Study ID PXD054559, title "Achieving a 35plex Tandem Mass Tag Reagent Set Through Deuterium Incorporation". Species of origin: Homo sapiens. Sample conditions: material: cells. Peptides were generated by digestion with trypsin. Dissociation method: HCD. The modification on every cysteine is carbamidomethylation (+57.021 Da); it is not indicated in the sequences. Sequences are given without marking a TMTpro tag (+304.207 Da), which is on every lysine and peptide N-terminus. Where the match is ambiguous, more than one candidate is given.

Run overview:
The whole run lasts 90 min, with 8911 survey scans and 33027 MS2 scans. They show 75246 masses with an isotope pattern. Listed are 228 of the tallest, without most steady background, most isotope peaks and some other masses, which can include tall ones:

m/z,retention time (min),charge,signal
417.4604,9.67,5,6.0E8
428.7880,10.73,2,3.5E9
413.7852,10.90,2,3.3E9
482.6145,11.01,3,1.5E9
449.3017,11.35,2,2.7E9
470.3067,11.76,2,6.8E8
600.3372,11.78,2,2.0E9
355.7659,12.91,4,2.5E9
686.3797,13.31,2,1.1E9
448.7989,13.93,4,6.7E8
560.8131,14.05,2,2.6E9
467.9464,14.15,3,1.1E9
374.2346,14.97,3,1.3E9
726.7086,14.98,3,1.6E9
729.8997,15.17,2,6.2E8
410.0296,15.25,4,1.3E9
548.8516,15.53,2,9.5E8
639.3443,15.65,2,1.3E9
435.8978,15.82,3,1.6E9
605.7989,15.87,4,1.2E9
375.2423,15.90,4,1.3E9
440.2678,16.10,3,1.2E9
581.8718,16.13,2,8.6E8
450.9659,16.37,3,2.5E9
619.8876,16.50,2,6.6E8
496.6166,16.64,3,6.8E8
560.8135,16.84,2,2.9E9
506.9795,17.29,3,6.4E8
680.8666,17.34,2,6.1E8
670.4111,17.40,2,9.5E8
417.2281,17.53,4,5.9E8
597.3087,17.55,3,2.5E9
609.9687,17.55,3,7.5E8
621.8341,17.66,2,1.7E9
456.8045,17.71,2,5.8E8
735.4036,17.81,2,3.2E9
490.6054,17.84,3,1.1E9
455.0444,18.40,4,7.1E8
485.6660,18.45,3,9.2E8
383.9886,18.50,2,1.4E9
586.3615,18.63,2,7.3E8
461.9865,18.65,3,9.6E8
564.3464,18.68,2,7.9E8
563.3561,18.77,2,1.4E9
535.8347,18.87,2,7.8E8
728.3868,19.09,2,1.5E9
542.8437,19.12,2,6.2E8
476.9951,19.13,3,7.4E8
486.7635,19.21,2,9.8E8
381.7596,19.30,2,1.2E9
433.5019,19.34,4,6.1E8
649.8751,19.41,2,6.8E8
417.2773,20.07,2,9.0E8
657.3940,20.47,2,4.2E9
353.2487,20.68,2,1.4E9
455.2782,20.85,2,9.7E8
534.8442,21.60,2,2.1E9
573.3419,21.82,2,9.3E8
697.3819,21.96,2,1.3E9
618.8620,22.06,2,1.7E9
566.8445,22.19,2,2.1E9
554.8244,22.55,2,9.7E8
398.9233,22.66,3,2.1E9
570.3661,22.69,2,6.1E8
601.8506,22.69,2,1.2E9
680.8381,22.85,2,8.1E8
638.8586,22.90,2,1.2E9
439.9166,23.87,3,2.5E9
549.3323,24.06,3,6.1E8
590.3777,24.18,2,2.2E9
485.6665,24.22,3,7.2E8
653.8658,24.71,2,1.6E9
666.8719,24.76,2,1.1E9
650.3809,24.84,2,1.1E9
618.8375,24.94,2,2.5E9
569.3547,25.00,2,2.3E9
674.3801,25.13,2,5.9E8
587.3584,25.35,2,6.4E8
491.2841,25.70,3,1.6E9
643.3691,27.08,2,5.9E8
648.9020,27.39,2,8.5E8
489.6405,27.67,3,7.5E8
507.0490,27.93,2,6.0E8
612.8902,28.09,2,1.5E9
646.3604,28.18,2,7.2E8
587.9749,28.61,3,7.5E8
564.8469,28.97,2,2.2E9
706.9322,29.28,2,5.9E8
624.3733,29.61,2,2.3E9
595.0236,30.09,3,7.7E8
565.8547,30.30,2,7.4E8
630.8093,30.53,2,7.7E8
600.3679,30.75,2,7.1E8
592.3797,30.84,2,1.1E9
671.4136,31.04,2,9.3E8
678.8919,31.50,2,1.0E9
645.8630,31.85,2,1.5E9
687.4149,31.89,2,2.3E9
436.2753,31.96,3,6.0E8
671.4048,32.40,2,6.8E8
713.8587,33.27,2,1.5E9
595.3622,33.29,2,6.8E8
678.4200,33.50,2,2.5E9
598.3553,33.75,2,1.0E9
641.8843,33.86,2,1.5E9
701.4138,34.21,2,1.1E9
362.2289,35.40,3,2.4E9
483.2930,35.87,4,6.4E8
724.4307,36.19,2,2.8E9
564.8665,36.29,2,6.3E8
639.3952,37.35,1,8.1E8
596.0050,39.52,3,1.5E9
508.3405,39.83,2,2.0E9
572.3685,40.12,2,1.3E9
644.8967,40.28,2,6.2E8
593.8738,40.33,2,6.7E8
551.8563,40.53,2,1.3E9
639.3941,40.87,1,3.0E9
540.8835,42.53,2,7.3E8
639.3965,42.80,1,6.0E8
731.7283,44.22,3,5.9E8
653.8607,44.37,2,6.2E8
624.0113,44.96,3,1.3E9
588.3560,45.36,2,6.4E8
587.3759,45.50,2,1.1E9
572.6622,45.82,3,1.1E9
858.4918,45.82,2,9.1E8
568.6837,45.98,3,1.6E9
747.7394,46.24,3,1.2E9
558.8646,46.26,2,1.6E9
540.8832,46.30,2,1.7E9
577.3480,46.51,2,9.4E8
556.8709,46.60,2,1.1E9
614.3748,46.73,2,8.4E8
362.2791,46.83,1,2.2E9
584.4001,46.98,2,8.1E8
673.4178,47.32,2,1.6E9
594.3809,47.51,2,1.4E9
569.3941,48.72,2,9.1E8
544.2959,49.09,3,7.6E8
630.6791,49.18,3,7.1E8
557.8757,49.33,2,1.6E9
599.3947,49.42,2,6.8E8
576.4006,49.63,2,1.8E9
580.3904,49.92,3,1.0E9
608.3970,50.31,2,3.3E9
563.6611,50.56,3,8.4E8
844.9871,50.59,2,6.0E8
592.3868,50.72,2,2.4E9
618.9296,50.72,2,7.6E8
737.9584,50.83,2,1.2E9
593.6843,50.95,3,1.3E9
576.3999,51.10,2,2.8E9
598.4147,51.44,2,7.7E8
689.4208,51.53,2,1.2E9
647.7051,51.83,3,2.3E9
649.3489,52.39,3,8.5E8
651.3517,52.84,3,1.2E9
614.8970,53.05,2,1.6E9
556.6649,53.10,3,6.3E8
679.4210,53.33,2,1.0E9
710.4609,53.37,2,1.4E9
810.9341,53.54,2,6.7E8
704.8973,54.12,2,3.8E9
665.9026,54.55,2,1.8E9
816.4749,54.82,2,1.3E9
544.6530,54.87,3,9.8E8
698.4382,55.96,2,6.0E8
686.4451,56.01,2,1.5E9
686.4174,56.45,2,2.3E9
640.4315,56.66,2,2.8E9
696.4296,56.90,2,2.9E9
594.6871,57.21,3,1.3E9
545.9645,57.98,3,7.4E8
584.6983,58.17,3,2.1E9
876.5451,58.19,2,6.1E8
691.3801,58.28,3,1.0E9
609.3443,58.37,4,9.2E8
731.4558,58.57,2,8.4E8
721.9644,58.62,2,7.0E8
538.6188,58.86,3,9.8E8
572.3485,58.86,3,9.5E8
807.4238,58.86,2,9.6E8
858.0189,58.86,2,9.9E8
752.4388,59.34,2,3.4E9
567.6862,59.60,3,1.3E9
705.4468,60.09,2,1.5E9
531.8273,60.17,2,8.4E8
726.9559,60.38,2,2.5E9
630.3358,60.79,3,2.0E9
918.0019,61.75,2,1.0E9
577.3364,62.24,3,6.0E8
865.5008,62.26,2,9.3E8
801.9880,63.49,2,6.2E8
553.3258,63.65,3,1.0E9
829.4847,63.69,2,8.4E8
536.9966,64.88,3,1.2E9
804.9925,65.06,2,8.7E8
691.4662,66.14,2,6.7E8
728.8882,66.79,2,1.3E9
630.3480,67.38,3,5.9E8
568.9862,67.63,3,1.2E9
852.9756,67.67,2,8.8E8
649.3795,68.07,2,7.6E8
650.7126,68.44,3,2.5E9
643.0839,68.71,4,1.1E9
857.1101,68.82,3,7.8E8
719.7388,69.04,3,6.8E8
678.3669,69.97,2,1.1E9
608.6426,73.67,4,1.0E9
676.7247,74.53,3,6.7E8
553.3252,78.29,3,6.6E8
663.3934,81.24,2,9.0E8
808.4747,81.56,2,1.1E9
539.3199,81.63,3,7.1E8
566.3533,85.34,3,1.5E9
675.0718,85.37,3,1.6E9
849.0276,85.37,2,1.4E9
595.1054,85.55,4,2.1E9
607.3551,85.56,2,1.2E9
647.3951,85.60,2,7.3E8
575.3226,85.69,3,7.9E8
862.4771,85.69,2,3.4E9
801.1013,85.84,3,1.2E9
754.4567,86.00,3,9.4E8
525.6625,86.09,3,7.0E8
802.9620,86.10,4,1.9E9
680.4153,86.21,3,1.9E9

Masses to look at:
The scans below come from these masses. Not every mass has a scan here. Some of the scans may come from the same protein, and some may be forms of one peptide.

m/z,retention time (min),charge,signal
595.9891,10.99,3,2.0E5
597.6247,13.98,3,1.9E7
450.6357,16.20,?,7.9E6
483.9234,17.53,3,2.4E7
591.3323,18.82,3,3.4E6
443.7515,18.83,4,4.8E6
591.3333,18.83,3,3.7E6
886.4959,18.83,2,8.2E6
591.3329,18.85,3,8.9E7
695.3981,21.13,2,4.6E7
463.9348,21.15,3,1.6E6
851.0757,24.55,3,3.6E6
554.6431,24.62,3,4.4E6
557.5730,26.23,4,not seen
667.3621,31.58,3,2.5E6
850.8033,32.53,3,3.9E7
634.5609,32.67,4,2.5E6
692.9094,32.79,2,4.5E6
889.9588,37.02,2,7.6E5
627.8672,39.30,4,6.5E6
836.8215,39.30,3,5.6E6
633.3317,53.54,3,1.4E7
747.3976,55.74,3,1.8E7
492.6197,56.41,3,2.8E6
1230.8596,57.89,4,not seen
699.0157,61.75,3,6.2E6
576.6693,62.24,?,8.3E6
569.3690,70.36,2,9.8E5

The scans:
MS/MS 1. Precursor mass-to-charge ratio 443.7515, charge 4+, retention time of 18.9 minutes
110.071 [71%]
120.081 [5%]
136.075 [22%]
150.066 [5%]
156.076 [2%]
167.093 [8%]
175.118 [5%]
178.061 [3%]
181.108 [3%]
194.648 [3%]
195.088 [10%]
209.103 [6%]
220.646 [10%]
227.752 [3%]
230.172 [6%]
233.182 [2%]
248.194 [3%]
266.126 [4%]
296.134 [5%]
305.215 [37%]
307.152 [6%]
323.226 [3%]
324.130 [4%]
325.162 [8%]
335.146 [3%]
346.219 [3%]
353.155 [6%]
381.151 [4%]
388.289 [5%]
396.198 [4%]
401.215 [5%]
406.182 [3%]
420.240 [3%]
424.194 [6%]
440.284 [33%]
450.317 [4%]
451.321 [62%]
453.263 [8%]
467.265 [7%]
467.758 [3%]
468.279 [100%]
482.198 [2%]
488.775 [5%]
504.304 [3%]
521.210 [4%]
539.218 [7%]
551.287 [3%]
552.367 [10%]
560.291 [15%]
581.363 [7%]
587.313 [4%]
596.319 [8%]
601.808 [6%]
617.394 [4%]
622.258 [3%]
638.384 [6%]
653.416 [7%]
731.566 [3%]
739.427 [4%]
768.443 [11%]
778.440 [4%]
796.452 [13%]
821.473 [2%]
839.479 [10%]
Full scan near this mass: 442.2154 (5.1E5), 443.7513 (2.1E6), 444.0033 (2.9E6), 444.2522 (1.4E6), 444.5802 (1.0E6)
Best candidate: YIGTGHADTTK (confidence 99%)
From: Splicing factor 3B subunit 5 (SF3B5, Q9BWJ5)
Peak labels:
mz,ion
451.321,y1
552.367,y2
653.416,y3
768.443,y4
839.479,y5
420.240,y5(2+)
488.775,y6(2+)
596.319,y9(2+)
468.279,b1
581.363,b2
638.384,b3
739.427,b4
796.452,b5
467.265,b6(2+)
560.291,b8(2+)
821.473,y5-H2O
587.313,y9-H2O(2+)
778.440,b5-H2O
551.287,b8-H2O(2+)
601.808,b9-H2O(2+)
440.284,a1
167.093,int GH-CO
181.108,int HA-CO
195.088,int GH
209.103,int HA
266.126,int GHA
296.134,int TGH
324.130,int HAD
353.155,int GTGH
381.151,int GHAD
110.071,imm. H
136.075,imm. Y
305.215,intact tag

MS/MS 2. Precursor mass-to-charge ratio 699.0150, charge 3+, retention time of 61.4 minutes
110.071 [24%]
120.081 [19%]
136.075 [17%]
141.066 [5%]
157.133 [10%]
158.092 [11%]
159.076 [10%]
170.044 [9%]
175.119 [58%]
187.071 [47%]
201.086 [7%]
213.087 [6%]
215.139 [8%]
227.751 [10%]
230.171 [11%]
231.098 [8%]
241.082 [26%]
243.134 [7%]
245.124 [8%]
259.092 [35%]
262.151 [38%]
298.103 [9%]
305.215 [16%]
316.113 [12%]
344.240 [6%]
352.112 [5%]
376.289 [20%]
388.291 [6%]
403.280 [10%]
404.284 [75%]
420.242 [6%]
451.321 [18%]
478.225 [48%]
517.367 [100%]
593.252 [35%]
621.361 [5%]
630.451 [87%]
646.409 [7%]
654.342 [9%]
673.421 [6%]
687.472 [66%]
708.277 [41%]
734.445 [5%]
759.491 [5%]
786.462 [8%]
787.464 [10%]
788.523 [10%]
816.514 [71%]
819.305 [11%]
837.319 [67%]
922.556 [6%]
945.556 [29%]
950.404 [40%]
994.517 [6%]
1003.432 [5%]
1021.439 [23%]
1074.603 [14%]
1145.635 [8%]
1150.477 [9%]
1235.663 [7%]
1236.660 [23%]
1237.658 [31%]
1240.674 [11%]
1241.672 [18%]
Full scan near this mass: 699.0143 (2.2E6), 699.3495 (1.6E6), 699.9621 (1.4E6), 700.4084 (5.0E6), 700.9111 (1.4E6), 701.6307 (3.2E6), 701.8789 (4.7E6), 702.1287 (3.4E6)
Best candidate: VLLGEEEALEDDSESR (confidence 99%)
From: Huntingtin (HTT, P42858)
Peak labels:
mz,ion
175.119,y1
262.151,y2
478.225,y4
593.252,y5
708.277,y6
837.319,y7
950.404,y8
1021.439,y9
1150.477,y10
404.284,b1
517.367,b2
630.451,b3
687.472,b4
816.514,b5
945.556,b6
1074.603,b7
1145.635,b8
158.092,y1-NH3
245.124,y2-NH3
819.305,y7-H2O
1003.432,y9-H2O
376.289,a1
788.523,a5
159.076,int GE-CO
187.071,int GE
201.086,int EA
215.139,int LE-CO
231.098,int EE-CO
241.082,int EE-H2O
243.134,int LE
259.092,int EE
298.103,int GEE-H2O
316.113,int GEE
305.215,intact tag

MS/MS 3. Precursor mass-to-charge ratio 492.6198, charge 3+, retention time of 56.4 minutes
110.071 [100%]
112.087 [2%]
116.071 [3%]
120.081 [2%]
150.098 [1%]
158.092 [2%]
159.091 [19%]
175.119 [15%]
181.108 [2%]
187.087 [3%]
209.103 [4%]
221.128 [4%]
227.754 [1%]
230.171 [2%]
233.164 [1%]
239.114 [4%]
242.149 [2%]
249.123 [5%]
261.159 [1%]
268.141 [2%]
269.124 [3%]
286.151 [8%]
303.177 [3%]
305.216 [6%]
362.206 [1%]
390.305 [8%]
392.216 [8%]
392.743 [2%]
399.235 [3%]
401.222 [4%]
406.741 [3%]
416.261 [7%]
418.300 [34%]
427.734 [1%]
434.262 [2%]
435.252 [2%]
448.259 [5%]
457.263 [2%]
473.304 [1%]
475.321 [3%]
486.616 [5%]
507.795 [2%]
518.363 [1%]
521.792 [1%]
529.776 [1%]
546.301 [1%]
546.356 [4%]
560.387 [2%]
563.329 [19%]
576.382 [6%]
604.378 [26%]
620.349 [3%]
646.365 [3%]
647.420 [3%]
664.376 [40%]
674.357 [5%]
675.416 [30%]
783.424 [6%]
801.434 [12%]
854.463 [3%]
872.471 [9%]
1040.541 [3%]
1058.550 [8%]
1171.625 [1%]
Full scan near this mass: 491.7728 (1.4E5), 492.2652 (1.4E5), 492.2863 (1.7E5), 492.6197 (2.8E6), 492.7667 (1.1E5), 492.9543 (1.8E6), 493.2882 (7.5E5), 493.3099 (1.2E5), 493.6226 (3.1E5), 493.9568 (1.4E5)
Best candidate: LWAHTFLQR (confidence 99%)
From: Integrin alpha-8 (ITGA8, P53708)
Peak labels:
mz,ion
175.119,y1
303.177,y2
416.261,y3
563.329,y4
664.376,y5
801.434,y6
401.222,y6(2+)
872.471,y7
1058.550,y8
529.776,y8(2+)
418.300,b1
604.378,b2
675.416,b3
406.741,b4(2+)
457.263,b5(2+)
158.092,y1-NH3
286.151,y2-NH3
399.235,y3-NH3
546.301,y4-NH3
646.365,y5-H2O
783.424,y6-H2O
392.216,y6-H2O(2+)
854.463,y7-H2O
427.734,y7-H2O(2+)
1040.541,y8-H2O
448.259,b5-H2O(2+)
521.792,b6-H2O(2+)
390.305,a1
576.382,a2
647.420,a3
486.616,parent-H2O(3+)
181.108,int AH-CO
209.103,int AH
221.128,int TF-CO
233.164,int FL-CO
239.114,int HT
242.149,int LQ
249.123,int TF
261.159,int FL
362.206,int TFL
110.071,imm. H
112.087,imm. R-NH3
120.081,imm. F
159.091,imm. W
305.216,intact tag

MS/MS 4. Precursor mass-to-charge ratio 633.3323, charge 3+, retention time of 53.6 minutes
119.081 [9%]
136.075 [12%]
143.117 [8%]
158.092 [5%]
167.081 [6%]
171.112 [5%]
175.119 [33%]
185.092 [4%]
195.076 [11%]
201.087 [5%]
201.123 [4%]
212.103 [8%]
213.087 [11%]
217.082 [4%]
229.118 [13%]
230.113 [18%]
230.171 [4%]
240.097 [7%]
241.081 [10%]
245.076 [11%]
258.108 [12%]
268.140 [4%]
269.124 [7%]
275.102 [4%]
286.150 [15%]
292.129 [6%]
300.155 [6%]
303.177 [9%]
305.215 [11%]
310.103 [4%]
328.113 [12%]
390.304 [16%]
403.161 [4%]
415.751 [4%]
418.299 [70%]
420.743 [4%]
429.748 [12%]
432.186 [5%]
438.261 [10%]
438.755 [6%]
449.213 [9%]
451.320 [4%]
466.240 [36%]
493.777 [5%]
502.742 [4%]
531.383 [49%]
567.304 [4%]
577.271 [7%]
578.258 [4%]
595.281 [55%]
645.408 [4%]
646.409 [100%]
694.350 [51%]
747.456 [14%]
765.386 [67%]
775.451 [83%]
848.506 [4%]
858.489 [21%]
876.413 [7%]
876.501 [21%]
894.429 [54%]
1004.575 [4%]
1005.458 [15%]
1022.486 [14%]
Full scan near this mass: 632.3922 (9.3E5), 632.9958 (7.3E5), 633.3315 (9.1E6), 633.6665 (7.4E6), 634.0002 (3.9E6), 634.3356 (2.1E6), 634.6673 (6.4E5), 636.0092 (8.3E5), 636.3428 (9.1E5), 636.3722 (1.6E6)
Best candidate: ILDETQEAVEYQR (confidence 99%)
From: Charged multivesicular body protein 6 (CHMP6, Q96FZ7)
Peak labels:
mz,ion
175.119,y1
303.177,y2
466.240,y3
595.281,y4
694.350,y5
765.386,y6
894.429,y7
1022.486,y8
418.299,b1
531.383,b2
646.409,b3
775.451,b4
876.501,b5
158.092,y1-NH3
286.150,y2-NH3
449.213,y3-NH3
577.271,y4-H2O
578.258,y4-NH3
876.413,y7-H2O
1005.458,y8-NH3
502.742,y8-H2O(2+)
858.489,b5-H2O
390.304,a1
747.456,a4
848.506,a5
143.117,int AV-CO
171.112,int AV
201.087,int EA
201.123,int LD-CO
212.103,int TQ-H2O
217.082,int DE-CO
229.118,int LD
230.113,int TQ
240.097,int QE-H2O
245.076,int DE
258.108,int QE
292.129,int YQ
300.155,int EAV
136.075,imm. Y
305.215,intact tag

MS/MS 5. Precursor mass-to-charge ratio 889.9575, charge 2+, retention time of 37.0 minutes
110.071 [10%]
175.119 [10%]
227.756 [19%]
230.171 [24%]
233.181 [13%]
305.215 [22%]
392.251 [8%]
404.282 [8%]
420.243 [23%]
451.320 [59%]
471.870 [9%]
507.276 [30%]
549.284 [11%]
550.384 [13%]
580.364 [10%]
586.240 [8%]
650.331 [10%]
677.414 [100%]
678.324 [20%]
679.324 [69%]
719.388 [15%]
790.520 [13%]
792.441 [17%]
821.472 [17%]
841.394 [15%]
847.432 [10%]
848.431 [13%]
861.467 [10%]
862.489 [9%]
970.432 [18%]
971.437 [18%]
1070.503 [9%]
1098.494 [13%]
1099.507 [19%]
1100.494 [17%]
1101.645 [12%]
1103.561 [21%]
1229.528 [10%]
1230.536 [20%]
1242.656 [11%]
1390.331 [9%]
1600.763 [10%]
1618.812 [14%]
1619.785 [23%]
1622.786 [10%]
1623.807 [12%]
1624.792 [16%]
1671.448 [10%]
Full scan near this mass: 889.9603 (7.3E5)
Best candidate: DEEYEQMVK (confidence 99%)
From: NF-kappa-B inhibitor alpha (NFKBIA, P25963)
Peak labels:
mz,ion
451.320,y1
550.384,y2
420.243,b1
549.284,b2
678.324,b3
841.394,b4
970.432,b5
1098.494,b6
1229.528,b7
392.251,a1
650.331,a3
1070.503,a6
305.215,intact tag
971.437,b5+i

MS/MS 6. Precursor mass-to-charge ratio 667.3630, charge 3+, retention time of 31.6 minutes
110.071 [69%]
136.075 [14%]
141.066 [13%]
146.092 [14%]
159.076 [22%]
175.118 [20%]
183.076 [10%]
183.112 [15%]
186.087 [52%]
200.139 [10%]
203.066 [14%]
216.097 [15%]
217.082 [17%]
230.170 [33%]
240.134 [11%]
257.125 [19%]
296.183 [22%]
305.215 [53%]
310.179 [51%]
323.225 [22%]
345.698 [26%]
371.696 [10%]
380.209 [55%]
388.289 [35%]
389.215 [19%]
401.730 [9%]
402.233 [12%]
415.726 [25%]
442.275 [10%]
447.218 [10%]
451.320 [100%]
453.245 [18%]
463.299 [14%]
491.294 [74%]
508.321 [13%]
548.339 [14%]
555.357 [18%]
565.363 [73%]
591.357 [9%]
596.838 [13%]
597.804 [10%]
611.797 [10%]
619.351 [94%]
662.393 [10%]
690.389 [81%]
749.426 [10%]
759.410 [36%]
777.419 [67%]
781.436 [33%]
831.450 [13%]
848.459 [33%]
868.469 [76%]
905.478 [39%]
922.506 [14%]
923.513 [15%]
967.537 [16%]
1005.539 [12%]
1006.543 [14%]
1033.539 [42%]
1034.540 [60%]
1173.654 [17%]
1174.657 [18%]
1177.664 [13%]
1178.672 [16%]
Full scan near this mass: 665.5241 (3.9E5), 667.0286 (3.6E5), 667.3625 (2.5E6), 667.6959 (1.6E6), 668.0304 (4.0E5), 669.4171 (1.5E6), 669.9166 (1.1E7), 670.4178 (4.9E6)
Best candidate: WQASAGQVSDTNK (confidence 99%)
From: Lysine-specific demethylase 5B (KDM5B, Q9UGL1)
Peak labels:
mz,ion
451.320,y1
565.363,y2
781.436,y4
868.469,y5
967.537,y6
491.294,b1
619.351,b2
690.389,b3
777.419,b4
848.459,b5
905.478,b6
1033.539,b7
548.339,y2-NH3
759.410,b4-H2O
463.299,a1
591.357,a2
662.393,a3
749.426,a4
1005.539,a7
141.066,int AS-H2O
159.076,int AS
186.087,int GQ
203.066,int SD
216.097,int TN
217.082,int DT
257.125,int AGQ
305.215,intact tag
1006.543,a7+i

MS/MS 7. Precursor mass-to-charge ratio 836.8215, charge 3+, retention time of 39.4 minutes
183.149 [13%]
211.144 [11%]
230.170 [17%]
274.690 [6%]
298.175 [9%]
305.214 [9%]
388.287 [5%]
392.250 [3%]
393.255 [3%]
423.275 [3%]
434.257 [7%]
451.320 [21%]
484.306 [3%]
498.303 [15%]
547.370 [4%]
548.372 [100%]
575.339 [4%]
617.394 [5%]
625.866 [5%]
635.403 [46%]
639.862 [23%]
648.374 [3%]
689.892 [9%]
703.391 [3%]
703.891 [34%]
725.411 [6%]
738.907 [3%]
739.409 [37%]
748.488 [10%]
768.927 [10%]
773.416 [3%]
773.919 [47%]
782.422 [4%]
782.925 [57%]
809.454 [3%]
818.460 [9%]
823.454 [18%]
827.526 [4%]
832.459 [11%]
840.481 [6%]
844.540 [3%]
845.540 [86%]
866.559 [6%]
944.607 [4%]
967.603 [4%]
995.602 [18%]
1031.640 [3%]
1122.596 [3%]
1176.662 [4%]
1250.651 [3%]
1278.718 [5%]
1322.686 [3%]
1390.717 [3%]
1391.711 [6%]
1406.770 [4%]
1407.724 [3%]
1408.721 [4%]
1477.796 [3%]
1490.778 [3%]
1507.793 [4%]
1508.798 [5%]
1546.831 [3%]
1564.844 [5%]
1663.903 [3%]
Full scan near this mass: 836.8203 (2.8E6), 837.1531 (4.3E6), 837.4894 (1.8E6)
Best candidate: EKEPGEQASVPLSPK (confidence 99%)
From: Huntingtin (HTT, P42858)
Peak labels:
mz,ion
451.320,y1
548.372,y2
274.690,y2(2+)
635.403,y3
748.488,y4
845.540,y5
423.275,y5(2+)
944.607,y6
1031.640,y7
434.257,b1
866.559,b2
995.602,b3
498.303,b3(2+)
575.339,b5(2+)
1278.718,b6
639.862,b6(2+)
1406.770,b7
703.891,b7(2+)
739.409,b8(2+)
1564.844,b9
782.925,b9(2+)
1663.903,b10
832.459,b10(2+)
617.394,y3-H2O
827.526,y5-H2O
1546.831,b9-H2O
773.919,b9-H2O(2+)
823.454,b10-H2O(2+)
967.603,a3
183.149,int PL-CO
211.144,int PL
298.175,int PLS
305.214,intact tag

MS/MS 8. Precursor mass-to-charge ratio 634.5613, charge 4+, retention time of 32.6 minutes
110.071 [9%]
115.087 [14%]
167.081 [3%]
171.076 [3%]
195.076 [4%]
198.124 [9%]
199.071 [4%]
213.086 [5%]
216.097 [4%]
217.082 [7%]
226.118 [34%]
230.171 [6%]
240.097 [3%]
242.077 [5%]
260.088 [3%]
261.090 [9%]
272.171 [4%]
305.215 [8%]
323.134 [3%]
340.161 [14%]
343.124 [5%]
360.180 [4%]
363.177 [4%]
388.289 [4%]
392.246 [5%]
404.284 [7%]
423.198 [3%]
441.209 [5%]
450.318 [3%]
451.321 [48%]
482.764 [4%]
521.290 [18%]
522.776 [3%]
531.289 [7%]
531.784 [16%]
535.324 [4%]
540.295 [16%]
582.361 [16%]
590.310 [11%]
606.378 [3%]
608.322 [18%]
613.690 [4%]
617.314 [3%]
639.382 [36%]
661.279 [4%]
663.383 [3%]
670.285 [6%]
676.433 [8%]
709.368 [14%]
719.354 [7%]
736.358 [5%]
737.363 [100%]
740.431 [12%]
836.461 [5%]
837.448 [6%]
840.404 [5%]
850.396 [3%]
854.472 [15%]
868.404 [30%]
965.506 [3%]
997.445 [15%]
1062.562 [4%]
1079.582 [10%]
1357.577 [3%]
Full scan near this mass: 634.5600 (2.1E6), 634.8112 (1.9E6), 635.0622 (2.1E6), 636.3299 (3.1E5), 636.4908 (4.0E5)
Best candidate: SESEMETDSGVPQNTGMK (confidence 99%)
From: La-related protein 7 (LARP7, Q4G0J3)
Peak labels:
mz,ion
451.321,y1
582.361,y2
639.382,y3
740.431,y4
854.472,y5
1079.582,y7
540.295,y7(2+)
392.246,b1
521.290,b2
608.322,b3
737.363,b4
868.404,b5
997.445,b6
1357.577,b10
836.461,y5-H2O
837.448,y5-NH3
965.506,y6-NH3
482.764,y6-H2O(2+)
1062.562,y7-NH3
531.289,y7-H2O(2+)
531.784,y7-NH3(2+)
590.310,b3-H2O
719.354,b4-H2O
850.396,b5-H2O
709.368,a4
840.404,a5
198.124,int PQ-CO
199.071,int ES-H2O
216.097,int NT
217.082,int ES
226.118,int PQ
242.077,int DSG-H2O
260.088,int DSG
261.090,int EM
340.161,int PQN
441.209,int PQNT
305.215,intact tag

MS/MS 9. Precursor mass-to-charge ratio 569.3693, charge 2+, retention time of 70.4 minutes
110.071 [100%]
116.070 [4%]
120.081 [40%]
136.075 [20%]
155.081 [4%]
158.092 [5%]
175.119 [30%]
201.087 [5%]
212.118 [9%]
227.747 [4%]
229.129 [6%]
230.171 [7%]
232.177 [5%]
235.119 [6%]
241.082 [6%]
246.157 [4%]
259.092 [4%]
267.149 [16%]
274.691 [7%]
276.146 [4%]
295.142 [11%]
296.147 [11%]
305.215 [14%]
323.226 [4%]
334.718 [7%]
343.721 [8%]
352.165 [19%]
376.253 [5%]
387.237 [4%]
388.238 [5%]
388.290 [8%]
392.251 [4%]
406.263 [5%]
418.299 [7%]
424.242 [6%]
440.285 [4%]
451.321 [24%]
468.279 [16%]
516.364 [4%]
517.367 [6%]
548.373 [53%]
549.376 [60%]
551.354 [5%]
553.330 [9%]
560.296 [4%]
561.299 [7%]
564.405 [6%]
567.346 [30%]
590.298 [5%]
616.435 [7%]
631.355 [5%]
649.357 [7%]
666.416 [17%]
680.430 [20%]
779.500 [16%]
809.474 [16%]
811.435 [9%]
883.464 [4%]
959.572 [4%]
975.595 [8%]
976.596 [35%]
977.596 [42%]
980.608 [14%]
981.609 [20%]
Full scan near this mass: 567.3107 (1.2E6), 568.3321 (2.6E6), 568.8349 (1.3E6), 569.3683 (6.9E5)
Best candidate: TFLLLAR (confidence 95%)
From: Transcription factor IIIB 90 kDa subunit (BRF1, Q92994)
Peak labels:
mz,ion
175.119,y1
246.157,y2
406.263,b1
553.330,b2
666.416,b3
779.500,b4
158.092,y1-NH3
229.129,y2-NH3
120.081,imm. F
305.215,intact tag

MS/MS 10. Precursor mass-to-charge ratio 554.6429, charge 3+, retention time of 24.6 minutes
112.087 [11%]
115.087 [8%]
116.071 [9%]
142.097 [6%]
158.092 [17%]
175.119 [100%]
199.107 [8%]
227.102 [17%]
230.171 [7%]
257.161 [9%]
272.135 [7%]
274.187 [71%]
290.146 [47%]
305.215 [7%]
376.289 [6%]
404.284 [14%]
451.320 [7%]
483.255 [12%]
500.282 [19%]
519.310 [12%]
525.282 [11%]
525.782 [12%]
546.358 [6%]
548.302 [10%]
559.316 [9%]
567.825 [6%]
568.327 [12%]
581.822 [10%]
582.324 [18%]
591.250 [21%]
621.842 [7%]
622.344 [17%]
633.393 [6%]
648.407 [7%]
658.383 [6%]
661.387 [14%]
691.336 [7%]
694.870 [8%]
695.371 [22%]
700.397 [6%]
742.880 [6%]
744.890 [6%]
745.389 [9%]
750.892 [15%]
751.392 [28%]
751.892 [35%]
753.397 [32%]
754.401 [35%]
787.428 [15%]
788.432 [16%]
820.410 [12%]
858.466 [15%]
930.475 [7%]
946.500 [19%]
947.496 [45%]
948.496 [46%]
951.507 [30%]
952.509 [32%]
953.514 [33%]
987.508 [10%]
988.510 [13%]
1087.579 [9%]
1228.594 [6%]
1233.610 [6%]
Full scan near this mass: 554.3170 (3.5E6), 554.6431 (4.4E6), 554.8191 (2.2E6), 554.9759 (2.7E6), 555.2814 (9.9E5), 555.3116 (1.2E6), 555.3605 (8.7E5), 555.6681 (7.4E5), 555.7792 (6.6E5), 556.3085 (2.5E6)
Best candidate: DRVEASSLPEVR (confidence 99%)
From: La-related protein 7 (LARP7, Q4G0J3)
Peak labels:
mz,ion
175.119,y1
274.187,y2
500.282,y4
700.397,y6
787.428,y7
858.466,y8
987.508,y9
621.842,y11(2+)
525.282,b7(2+)
581.822,b8(2+)
694.870,b10(2+)
158.092,y1-NH3
257.161,y2-NH3
483.255,y4-NH3
559.316,b2-NH3
658.383,b3-NH3
112.087,imm. R-NH3
305.215,intact tag
525.782,b7(2+)+i

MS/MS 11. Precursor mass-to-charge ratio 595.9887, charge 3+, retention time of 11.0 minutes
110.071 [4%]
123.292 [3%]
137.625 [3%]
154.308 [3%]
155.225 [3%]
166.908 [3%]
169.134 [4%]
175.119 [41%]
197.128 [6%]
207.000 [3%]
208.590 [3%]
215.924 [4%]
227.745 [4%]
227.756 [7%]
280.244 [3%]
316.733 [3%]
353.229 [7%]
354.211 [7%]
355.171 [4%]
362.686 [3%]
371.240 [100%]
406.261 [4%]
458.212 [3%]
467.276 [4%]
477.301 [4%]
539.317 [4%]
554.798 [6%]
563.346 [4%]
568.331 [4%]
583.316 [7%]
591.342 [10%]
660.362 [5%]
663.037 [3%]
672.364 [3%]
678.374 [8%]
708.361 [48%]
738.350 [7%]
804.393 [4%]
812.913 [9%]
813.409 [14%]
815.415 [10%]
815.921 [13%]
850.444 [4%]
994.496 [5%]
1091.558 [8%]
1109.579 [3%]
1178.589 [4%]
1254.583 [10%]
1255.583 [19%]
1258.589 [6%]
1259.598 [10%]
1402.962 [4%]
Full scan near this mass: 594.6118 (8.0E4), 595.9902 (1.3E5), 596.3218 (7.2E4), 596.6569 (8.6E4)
Best candidate: TANSPGSGARPDPVR (confidence 95%)
From: Probable ATP-dependent RNA helicase DDX10 (DDX10, Q13206)
Peak labels:
mz,ion
175.119,y1
371.240,y3
583.316,y5
554.798,y11(2+)
406.261,b1
477.301,b2
591.342,b3
678.374,b4
708.361,b12(2+)
353.229,y3-H2O
354.211,y3-NH3
850.444,y8-NH3
994.496,y10-NH3
1091.558,y11-NH3
1178.589,y12-NH3
660.362,b4-H2O
815.415,b6-NH3
563.346,a3
169.134,int PV-CO
197.128,int PV

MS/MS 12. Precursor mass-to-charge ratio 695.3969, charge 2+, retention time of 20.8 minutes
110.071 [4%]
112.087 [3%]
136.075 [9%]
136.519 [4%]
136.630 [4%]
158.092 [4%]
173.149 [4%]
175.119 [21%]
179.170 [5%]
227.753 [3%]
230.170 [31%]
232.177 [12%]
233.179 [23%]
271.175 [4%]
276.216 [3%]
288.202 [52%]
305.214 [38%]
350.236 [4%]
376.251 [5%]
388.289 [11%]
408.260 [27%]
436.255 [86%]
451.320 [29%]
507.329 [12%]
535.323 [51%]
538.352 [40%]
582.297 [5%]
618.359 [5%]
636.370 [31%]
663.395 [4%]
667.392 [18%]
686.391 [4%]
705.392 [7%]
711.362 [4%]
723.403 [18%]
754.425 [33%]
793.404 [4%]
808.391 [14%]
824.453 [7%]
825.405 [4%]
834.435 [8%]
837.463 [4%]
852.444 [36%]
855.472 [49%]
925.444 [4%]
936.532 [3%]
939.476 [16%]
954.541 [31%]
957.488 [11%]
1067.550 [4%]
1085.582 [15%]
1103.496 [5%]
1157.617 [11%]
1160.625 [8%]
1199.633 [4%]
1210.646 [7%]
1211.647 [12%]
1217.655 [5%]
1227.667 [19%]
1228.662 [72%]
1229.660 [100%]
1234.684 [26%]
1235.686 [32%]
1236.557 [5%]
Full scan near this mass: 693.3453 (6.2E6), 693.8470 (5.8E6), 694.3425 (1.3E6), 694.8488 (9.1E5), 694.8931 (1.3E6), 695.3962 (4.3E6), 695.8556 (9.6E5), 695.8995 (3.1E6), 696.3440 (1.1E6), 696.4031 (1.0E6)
Best candidate: MVTSESK (confidence 99%)
From: Transferrin receptor protein 1 (TFRC, P02786)
Peak labels:
mz,ion
451.320,y1
538.352,y2
667.392,y3
754.425,y4
855.472,y5
954.541,y6
436.255,b1
535.323,b2
636.370,b3
723.403,b4
852.444,b5
939.476,b6
837.463,y5-H2O
936.532,y6-H2O
618.359,b3-H2O
705.392,b4-H2O
834.435,b5-H2O
408.260,a1
507.329,a2
824.453,a5
686.391,parent-H2O(2+)
305.214,intact tag
Another precursor seems to contribute: YDQNYDIR [z=2] - y1 175.119, y2 288.202, b3 711.362, y6 808.391, b4 825.405, b6 1103.496

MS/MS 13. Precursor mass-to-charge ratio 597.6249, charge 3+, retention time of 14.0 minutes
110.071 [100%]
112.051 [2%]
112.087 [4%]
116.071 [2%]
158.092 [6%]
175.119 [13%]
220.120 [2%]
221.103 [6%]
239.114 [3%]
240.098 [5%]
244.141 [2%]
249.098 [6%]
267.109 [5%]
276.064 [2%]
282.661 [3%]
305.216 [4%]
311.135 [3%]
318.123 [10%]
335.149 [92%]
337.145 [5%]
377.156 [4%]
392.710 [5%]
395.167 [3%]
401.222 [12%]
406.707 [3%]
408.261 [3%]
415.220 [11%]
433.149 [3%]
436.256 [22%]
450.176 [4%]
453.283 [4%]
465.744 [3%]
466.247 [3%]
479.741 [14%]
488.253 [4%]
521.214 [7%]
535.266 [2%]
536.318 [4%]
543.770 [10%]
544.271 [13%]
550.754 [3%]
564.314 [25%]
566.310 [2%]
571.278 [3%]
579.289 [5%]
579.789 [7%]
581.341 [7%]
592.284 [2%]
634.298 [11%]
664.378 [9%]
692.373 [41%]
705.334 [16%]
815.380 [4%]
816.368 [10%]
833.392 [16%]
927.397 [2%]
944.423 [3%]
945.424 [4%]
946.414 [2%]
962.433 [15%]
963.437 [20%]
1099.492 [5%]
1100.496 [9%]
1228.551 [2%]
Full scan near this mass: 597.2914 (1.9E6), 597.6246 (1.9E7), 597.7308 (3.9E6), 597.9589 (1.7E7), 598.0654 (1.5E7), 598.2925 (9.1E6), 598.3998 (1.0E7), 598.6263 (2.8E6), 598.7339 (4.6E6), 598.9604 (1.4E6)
Best candidate: MQQHEQALADCR (confidence 99%)
From: E3 ubiquitin-protein ligase CHIP (STUB1, Q9UNE7)
Peak labels:
mz,ion
175.119,y1
335.149,y2
450.176,y3
521.214,y4
634.298,y5
705.334,y6
833.392,y7
962.433,y8
1099.492,y9
436.256,b1
564.314,b2
692.373,b3
415.220,b4(2+)
479.741,b5(2+)
543.770,b6(2+)
579.289,b7(2+)
158.092,y1-NH3
318.123,y2-NH3
433.149,y3-NH3
815.380,y7-H2O
816.368,y7-NH3
944.423,y8-H2O
406.707,b4-NH3(2+)
408.261,a1
536.318,a2
664.378,a3
239.114,int HE-CO
249.098,int HE-H2O
267.109,int HE
276.064,int DC
377.156,int QHE-H2O
395.167,int QHE
110.071,imm. H
112.087,imm. R-NH3
305.216,intact tag
544.271,b6(2+)+i
579.789,b7(2+)+i

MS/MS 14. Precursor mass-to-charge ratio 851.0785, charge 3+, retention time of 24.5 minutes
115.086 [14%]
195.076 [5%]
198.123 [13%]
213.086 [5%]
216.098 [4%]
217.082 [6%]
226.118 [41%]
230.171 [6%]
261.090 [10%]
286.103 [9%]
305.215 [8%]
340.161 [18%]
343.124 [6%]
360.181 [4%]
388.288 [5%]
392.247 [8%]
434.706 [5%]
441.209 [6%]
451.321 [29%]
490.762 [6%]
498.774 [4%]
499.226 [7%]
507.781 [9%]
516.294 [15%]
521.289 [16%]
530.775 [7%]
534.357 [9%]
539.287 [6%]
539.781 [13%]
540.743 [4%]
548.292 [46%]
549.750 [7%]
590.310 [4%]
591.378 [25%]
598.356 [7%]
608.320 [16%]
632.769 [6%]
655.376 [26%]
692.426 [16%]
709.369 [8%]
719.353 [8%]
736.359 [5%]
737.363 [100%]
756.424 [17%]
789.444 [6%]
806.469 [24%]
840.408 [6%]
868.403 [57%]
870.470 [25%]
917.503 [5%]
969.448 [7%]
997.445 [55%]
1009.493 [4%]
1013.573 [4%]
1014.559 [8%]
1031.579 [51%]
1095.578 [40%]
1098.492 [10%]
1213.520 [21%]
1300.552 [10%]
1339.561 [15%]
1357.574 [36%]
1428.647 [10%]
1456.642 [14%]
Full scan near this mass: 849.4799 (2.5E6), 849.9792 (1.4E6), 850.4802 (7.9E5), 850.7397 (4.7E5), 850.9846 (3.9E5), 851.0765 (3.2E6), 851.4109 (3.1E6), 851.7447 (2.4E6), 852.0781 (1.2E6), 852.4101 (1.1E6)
Compared with scan 8, this peptide measures about 16.00 Da heavier. The peaks in common include that scan's b1, b2, b3, b4, b5, b6, b10 and y1. Shifted by that mass: that scan's y2 to 598.356, y3 to 655.376, y4 to 756.424, y5 to 870.470, y7 to 1095.578.
Best candidate: SESEMETDSGVPQNTGM[Oxidation]K (confidence 99%)
From: La-related protein 7 (LARP7, Q4G0J3)
Peak labels:
mz,ion
451.321,y1
598.356,y2
655.376,y3
756.424,y4
870.470,y5
1095.578,y7
548.292,y7(2+)
392.247,b1
521.289,b2
608.320,b3
737.363,b4
868.403,b5
997.445,b6
1098.492,b7
1213.520,b8
1300.552,b9
1357.574,b10
1456.642,b11
534.357,y2-CH4SO
591.378,y3-CH4SO
692.426,y4-CH4SO
806.469,y5-CH4SO
490.762,y6-H2O(2+)
1031.579,y7-CH4SO
516.294,y7-CH4SO(2+)
539.287,y7-H2O(2+)
539.781,y7-NH3(2+)
590.310,b3-H2O
719.353,b4-H2O
1339.561,b10-H2O
709.369,a4
840.408,a5
969.448,a6
1428.647,a11
198.123,int PQ-CO
216.098,int NT
217.082,int ES
226.118,int PQ
261.090,int EM
340.161,int PQN
441.209,int PQNT
305.215,intact tag

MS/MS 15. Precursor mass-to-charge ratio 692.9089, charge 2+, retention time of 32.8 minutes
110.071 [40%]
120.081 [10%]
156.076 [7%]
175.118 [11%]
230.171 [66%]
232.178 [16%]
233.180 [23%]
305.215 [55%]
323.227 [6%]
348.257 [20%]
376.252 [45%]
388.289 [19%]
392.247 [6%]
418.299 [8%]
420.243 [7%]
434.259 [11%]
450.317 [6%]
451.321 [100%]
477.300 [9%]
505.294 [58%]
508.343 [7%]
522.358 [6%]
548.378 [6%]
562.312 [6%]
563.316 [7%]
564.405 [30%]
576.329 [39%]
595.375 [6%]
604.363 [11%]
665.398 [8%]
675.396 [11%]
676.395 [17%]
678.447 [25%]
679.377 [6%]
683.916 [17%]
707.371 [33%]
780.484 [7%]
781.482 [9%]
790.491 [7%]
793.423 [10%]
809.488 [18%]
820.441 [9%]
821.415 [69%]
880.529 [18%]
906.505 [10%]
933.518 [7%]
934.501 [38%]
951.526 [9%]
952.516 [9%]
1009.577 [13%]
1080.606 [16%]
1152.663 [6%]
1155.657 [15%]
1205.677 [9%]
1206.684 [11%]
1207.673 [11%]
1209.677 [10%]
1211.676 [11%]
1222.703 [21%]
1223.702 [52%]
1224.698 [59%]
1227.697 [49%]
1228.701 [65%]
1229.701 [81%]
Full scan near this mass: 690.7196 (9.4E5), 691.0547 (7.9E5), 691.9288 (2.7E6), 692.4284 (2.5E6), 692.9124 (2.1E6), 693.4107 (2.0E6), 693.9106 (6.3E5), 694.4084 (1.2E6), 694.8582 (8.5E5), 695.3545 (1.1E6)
Best candidate: AEAMNIK (confidence 99%)
From: Lysine-specific demethylase 5B (KDM5B, Q9UGL1)
Peak labels:
mz,ion
451.321,y1
564.405,y2
678.447,y3
809.488,y4
880.529,y5
1009.577,y6
376.252,b1
505.294,b2
576.329,b3
707.371,b4
821.415,b5
934.501,b6
348.257,a1
477.300,a2
679.377,a4
793.423,a5
906.505,a6
305.215,intact tag

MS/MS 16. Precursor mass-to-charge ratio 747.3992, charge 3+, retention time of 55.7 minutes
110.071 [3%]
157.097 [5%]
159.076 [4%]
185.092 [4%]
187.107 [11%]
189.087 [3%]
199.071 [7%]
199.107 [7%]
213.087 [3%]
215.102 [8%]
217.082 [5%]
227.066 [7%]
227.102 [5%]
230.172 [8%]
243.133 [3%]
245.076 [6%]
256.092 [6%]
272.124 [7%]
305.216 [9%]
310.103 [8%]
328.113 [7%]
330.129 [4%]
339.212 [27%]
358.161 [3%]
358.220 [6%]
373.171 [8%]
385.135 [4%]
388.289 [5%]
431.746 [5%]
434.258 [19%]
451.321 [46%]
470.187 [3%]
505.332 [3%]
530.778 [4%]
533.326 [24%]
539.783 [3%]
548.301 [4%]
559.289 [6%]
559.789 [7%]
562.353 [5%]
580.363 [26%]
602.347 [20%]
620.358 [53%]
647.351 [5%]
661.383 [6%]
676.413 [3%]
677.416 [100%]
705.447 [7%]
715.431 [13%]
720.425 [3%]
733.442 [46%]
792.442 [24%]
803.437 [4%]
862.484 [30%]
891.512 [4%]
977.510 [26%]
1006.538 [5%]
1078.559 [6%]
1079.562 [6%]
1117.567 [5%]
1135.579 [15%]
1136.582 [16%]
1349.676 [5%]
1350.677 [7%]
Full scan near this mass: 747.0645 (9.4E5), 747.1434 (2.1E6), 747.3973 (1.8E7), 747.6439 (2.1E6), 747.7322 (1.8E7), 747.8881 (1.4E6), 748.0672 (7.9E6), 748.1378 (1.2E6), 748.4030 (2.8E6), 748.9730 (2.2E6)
Best candidate: EVSIEDTGVDVDPEK (confidence 99%)
From: Cytoskeleton-associated protein 2 (CKAP2, Q8WWK9)
Peak labels:
mz,ion
451.321,y1
580.363,y2
677.416,y3
339.212,y3(2+)
792.442,y4
891.512,y5
1006.538,y6
434.258,b1
533.326,b2
620.358,b3
733.442,b4
862.484,b5
977.510,b6
1078.559,b7
1135.579,b8
1349.676,b10
562.353,y2-H2O
602.347,b3-H2O
715.431,b4-H2O
1117.567,b8-H2O
505.332,a2
705.447,a4
157.097,int GV
159.076,int TG
185.092,int DP-CO
187.107,int VS
189.087,int DT-CO
199.071,int DT-H2O
199.107,int PE-CO
213.087,int DP
215.102,int VD
217.082,int DT
227.066,int ED-H2O
227.102,int PE
243.133,int IE
245.076,int ED
272.124,int GVD
330.129,int DVD
358.161,int IED
373.171,int DTGV
305.216,intact tag
1079.562,b7+i
1136.582,b8+i
1350.677,b10+i

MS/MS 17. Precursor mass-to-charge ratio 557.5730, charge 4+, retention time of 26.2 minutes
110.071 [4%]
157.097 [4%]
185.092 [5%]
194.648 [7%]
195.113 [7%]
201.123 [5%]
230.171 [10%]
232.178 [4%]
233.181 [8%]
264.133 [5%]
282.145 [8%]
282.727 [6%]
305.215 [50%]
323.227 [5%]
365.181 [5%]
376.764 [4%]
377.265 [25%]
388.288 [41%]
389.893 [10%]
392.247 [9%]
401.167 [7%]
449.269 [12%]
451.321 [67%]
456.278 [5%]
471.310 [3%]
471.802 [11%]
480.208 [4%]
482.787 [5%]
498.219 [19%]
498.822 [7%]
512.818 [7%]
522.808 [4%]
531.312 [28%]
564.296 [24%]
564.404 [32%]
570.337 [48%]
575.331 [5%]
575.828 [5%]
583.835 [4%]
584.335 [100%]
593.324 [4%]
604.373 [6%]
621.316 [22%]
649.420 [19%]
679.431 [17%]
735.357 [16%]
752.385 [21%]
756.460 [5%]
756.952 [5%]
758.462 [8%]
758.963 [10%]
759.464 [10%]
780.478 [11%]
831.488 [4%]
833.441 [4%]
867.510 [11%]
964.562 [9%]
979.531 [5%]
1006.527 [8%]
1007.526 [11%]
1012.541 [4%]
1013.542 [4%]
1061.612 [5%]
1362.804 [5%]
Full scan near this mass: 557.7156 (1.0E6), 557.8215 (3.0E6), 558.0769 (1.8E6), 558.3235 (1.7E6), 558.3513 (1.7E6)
Best candidate: SGNGNKPPSTDLK (confidence 90%)
From: Ras-related protein Rab-13 (RAB13, P51153)
Peak labels:
mz,ion
451.321,y1
564.404,y2
679.431,y3
780.478,y4
867.510,y5
964.562,y6
482.787,y6(2+)
1061.612,y7
531.312,y7(2+)
392.247,b1
449.269,b2
575.331,b6-NH3(2+)
264.133,int PPS-H2O
282.145,int PPS
401.167,int PSTD
498.219,int PPSTD
604.373,int GNK
305.215,intact tag
575.828,b6-NH3(2+)+i

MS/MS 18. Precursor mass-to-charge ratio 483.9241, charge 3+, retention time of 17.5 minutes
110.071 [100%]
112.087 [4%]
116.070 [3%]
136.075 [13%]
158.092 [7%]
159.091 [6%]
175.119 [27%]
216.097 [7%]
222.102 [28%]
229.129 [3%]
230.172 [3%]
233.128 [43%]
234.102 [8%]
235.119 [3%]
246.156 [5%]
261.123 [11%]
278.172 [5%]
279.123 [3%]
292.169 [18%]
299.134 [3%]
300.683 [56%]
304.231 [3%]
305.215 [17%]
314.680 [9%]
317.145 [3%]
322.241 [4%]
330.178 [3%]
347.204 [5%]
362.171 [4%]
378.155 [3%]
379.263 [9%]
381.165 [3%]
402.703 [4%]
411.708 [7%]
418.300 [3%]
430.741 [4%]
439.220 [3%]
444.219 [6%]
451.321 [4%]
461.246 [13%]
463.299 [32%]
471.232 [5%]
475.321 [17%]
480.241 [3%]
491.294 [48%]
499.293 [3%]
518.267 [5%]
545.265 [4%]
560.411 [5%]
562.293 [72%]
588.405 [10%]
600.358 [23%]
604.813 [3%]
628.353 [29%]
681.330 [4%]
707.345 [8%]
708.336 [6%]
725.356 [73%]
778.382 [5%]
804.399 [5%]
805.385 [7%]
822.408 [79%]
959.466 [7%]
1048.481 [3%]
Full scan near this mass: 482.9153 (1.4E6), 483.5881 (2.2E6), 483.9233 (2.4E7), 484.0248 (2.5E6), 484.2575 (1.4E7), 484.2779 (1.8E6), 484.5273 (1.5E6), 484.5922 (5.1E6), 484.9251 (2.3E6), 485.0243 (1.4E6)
Best candidate: WHPYTNTAR (confidence 99%)
From: U3 small nucleolar ribonucleoprotein protein IMP4 (IMP4, Q96G21)
Peak labels:
mz,ion
175.119,y1
246.156,y2
347.204,y3
461.246,y4
562.293,y5
725.356,y6
822.408,y7
411.708,y7(2+)
959.466,y8
480.241,y8(2+)
491.294,b1
628.353,b2
314.680,b2(2+)
158.092,y1-NH3
229.129,y2-NH3
330.178,y3-NH3
444.219,y4-NH3
545.265,y5-NH3
707.345,y6-H2O
708.336,y6-NH3
804.399,y7-H2O
805.385,y7-NH3
402.703,y7-H2O(2+)
471.232,y8-H2O(2+)
463.299,a1
600.358,a2
216.097,int TN
233.128,int PY-CO
235.119,int HP
261.123,int PY
299.134,int TNT-H2O
317.145,int TNT
362.171,int PYT
110.071,imm. H
112.087,imm. R-NH3
136.075,imm. Y
159.091,imm. W
305.215,intact tag

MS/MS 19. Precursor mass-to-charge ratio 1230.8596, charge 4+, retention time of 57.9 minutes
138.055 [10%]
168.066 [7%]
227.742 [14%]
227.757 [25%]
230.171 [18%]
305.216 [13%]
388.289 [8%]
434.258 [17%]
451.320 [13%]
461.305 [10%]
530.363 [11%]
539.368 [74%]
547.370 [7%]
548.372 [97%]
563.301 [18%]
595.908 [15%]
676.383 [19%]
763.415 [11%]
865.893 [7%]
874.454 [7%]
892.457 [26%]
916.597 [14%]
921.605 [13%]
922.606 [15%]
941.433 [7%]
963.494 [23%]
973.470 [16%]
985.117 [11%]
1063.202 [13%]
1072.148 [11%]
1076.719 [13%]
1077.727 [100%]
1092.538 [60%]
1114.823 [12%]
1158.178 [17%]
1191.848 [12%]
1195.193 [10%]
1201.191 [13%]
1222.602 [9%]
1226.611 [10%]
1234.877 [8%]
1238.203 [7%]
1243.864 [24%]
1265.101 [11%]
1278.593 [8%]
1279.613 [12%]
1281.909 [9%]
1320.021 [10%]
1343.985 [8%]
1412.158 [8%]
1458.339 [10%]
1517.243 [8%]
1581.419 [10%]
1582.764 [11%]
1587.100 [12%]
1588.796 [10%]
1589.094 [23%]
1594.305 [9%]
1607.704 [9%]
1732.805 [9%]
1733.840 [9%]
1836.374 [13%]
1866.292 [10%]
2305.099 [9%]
Best candidate: EEISEAEPGGGSLGDGRPPEESAHEMMEEEEEIPKPK picked at isotope +1 (confidence 90%)
From: Eukaryotic peptide chain release factor GTP-binding subunit ERF3A (GSPT1, P15170)
Peak labels:
mz,ion
451.320,y1
548.372,y2
1077.727,y4
539.368,y4(2+)
595.908,y5(2+)
1594.305,y22(2+)
1063.202,y22(3+)
434.258,b1
563.301,b2
676.383,b3
763.415,b4
892.457,b5
963.494,b6
1092.538,b7
1732.805,b15
973.470,b17(2+)
1278.593,b23(2+)
941.433,b25(3+)
985.117,b26(3+)
1114.823,b29(3+)
1243.864,b32(3+)
530.363,y2-H2O
874.454,b5-H2O
305.216,intact tag

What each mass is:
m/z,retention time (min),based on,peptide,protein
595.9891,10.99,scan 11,TANSPGSGARPDPVR,DDX10
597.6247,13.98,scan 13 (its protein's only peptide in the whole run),MQQHEQALADCR,STUB1 (rests on one peptide)
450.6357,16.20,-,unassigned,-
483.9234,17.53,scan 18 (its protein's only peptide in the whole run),WHPYTNTAR,IMP4 (rests on one peptide)
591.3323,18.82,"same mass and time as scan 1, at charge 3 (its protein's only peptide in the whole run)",YIGTGHADTTK,SF3B5 (rests on one peptide)
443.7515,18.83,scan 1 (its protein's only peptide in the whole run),YIGTGHADTTK,SF3B5 (rests on one peptide)
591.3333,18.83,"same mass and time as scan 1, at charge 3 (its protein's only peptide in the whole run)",YIGTGHADTTK,SF3B5 (rests on one peptide)
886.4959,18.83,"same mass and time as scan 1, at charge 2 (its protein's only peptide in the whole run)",YIGTGHADTTK,SF3B5 (rests on one peptide)
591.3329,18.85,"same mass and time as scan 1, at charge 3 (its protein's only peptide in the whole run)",YIGTGHADTTK,SF3B5 (rests on one peptide)
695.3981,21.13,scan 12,MVTSESK,TFRC
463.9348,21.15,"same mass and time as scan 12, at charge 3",MVTSESK,TFRC
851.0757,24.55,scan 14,SESEMETDSGVPQNTGM[Oxidation]K,LARP7
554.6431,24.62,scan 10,DRVEASSLPEVR,LARP7
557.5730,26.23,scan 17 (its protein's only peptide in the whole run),SGNGNKPPSTDLK,RAB13 (rests on one peptide)
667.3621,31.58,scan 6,WQASAGQVSDTNK,KDM5B
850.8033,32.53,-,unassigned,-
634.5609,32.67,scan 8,SESEMETDSGVPQNTGMK,LARP7
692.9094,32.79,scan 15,AEAMNIK,KDM5B
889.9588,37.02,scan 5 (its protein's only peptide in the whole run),DEEYEQMVK,NFKBIA (rests on one peptide)
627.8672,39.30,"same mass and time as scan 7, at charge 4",EKEPGEQASVPLSPK,HTT
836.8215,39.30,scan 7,EKEPGEQASVPLSPK,HTT
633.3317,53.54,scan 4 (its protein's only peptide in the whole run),ILDETQEAVEYQR,CHMP6 (rests on one peptide)
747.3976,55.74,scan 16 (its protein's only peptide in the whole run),EVSIEDTGVDVDPEK,CKAP2 (rests on one peptide)
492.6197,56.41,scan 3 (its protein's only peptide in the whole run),LWAHTFLQR,ITGA8 (rests on one peptide)
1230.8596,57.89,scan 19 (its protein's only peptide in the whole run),EEISEAEPGGGSLGDGRPPEESAHEMMEEEEEIPKPK picked at isotope +1,GSPT1 (rests on one peptide)
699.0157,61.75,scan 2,VLLGEEEALEDDSESR,HTT
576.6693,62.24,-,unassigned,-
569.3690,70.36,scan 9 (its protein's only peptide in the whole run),TFLLLAR,BRF1 (rests on one peptide)

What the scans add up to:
- Scans 2 and 7: 2 peptides of Huntingtin (HTT, P42858). These scans cover residues 443-458 and 1187-1201 of its 3142 residues.
- Scans 6 and 15: 2 peptides of Lysine-specific demethylase 5B (KDM5B, Q9UGL1). These scans cover residues 236-242 and 1291-1303 of its 1544 residues.
- Scans 8, 10 and 14: 2 peptides of La-related protein 7 (LARP7, Q4G0J3). These scans cover residues 280-291 and 411-428 of its 582 residues.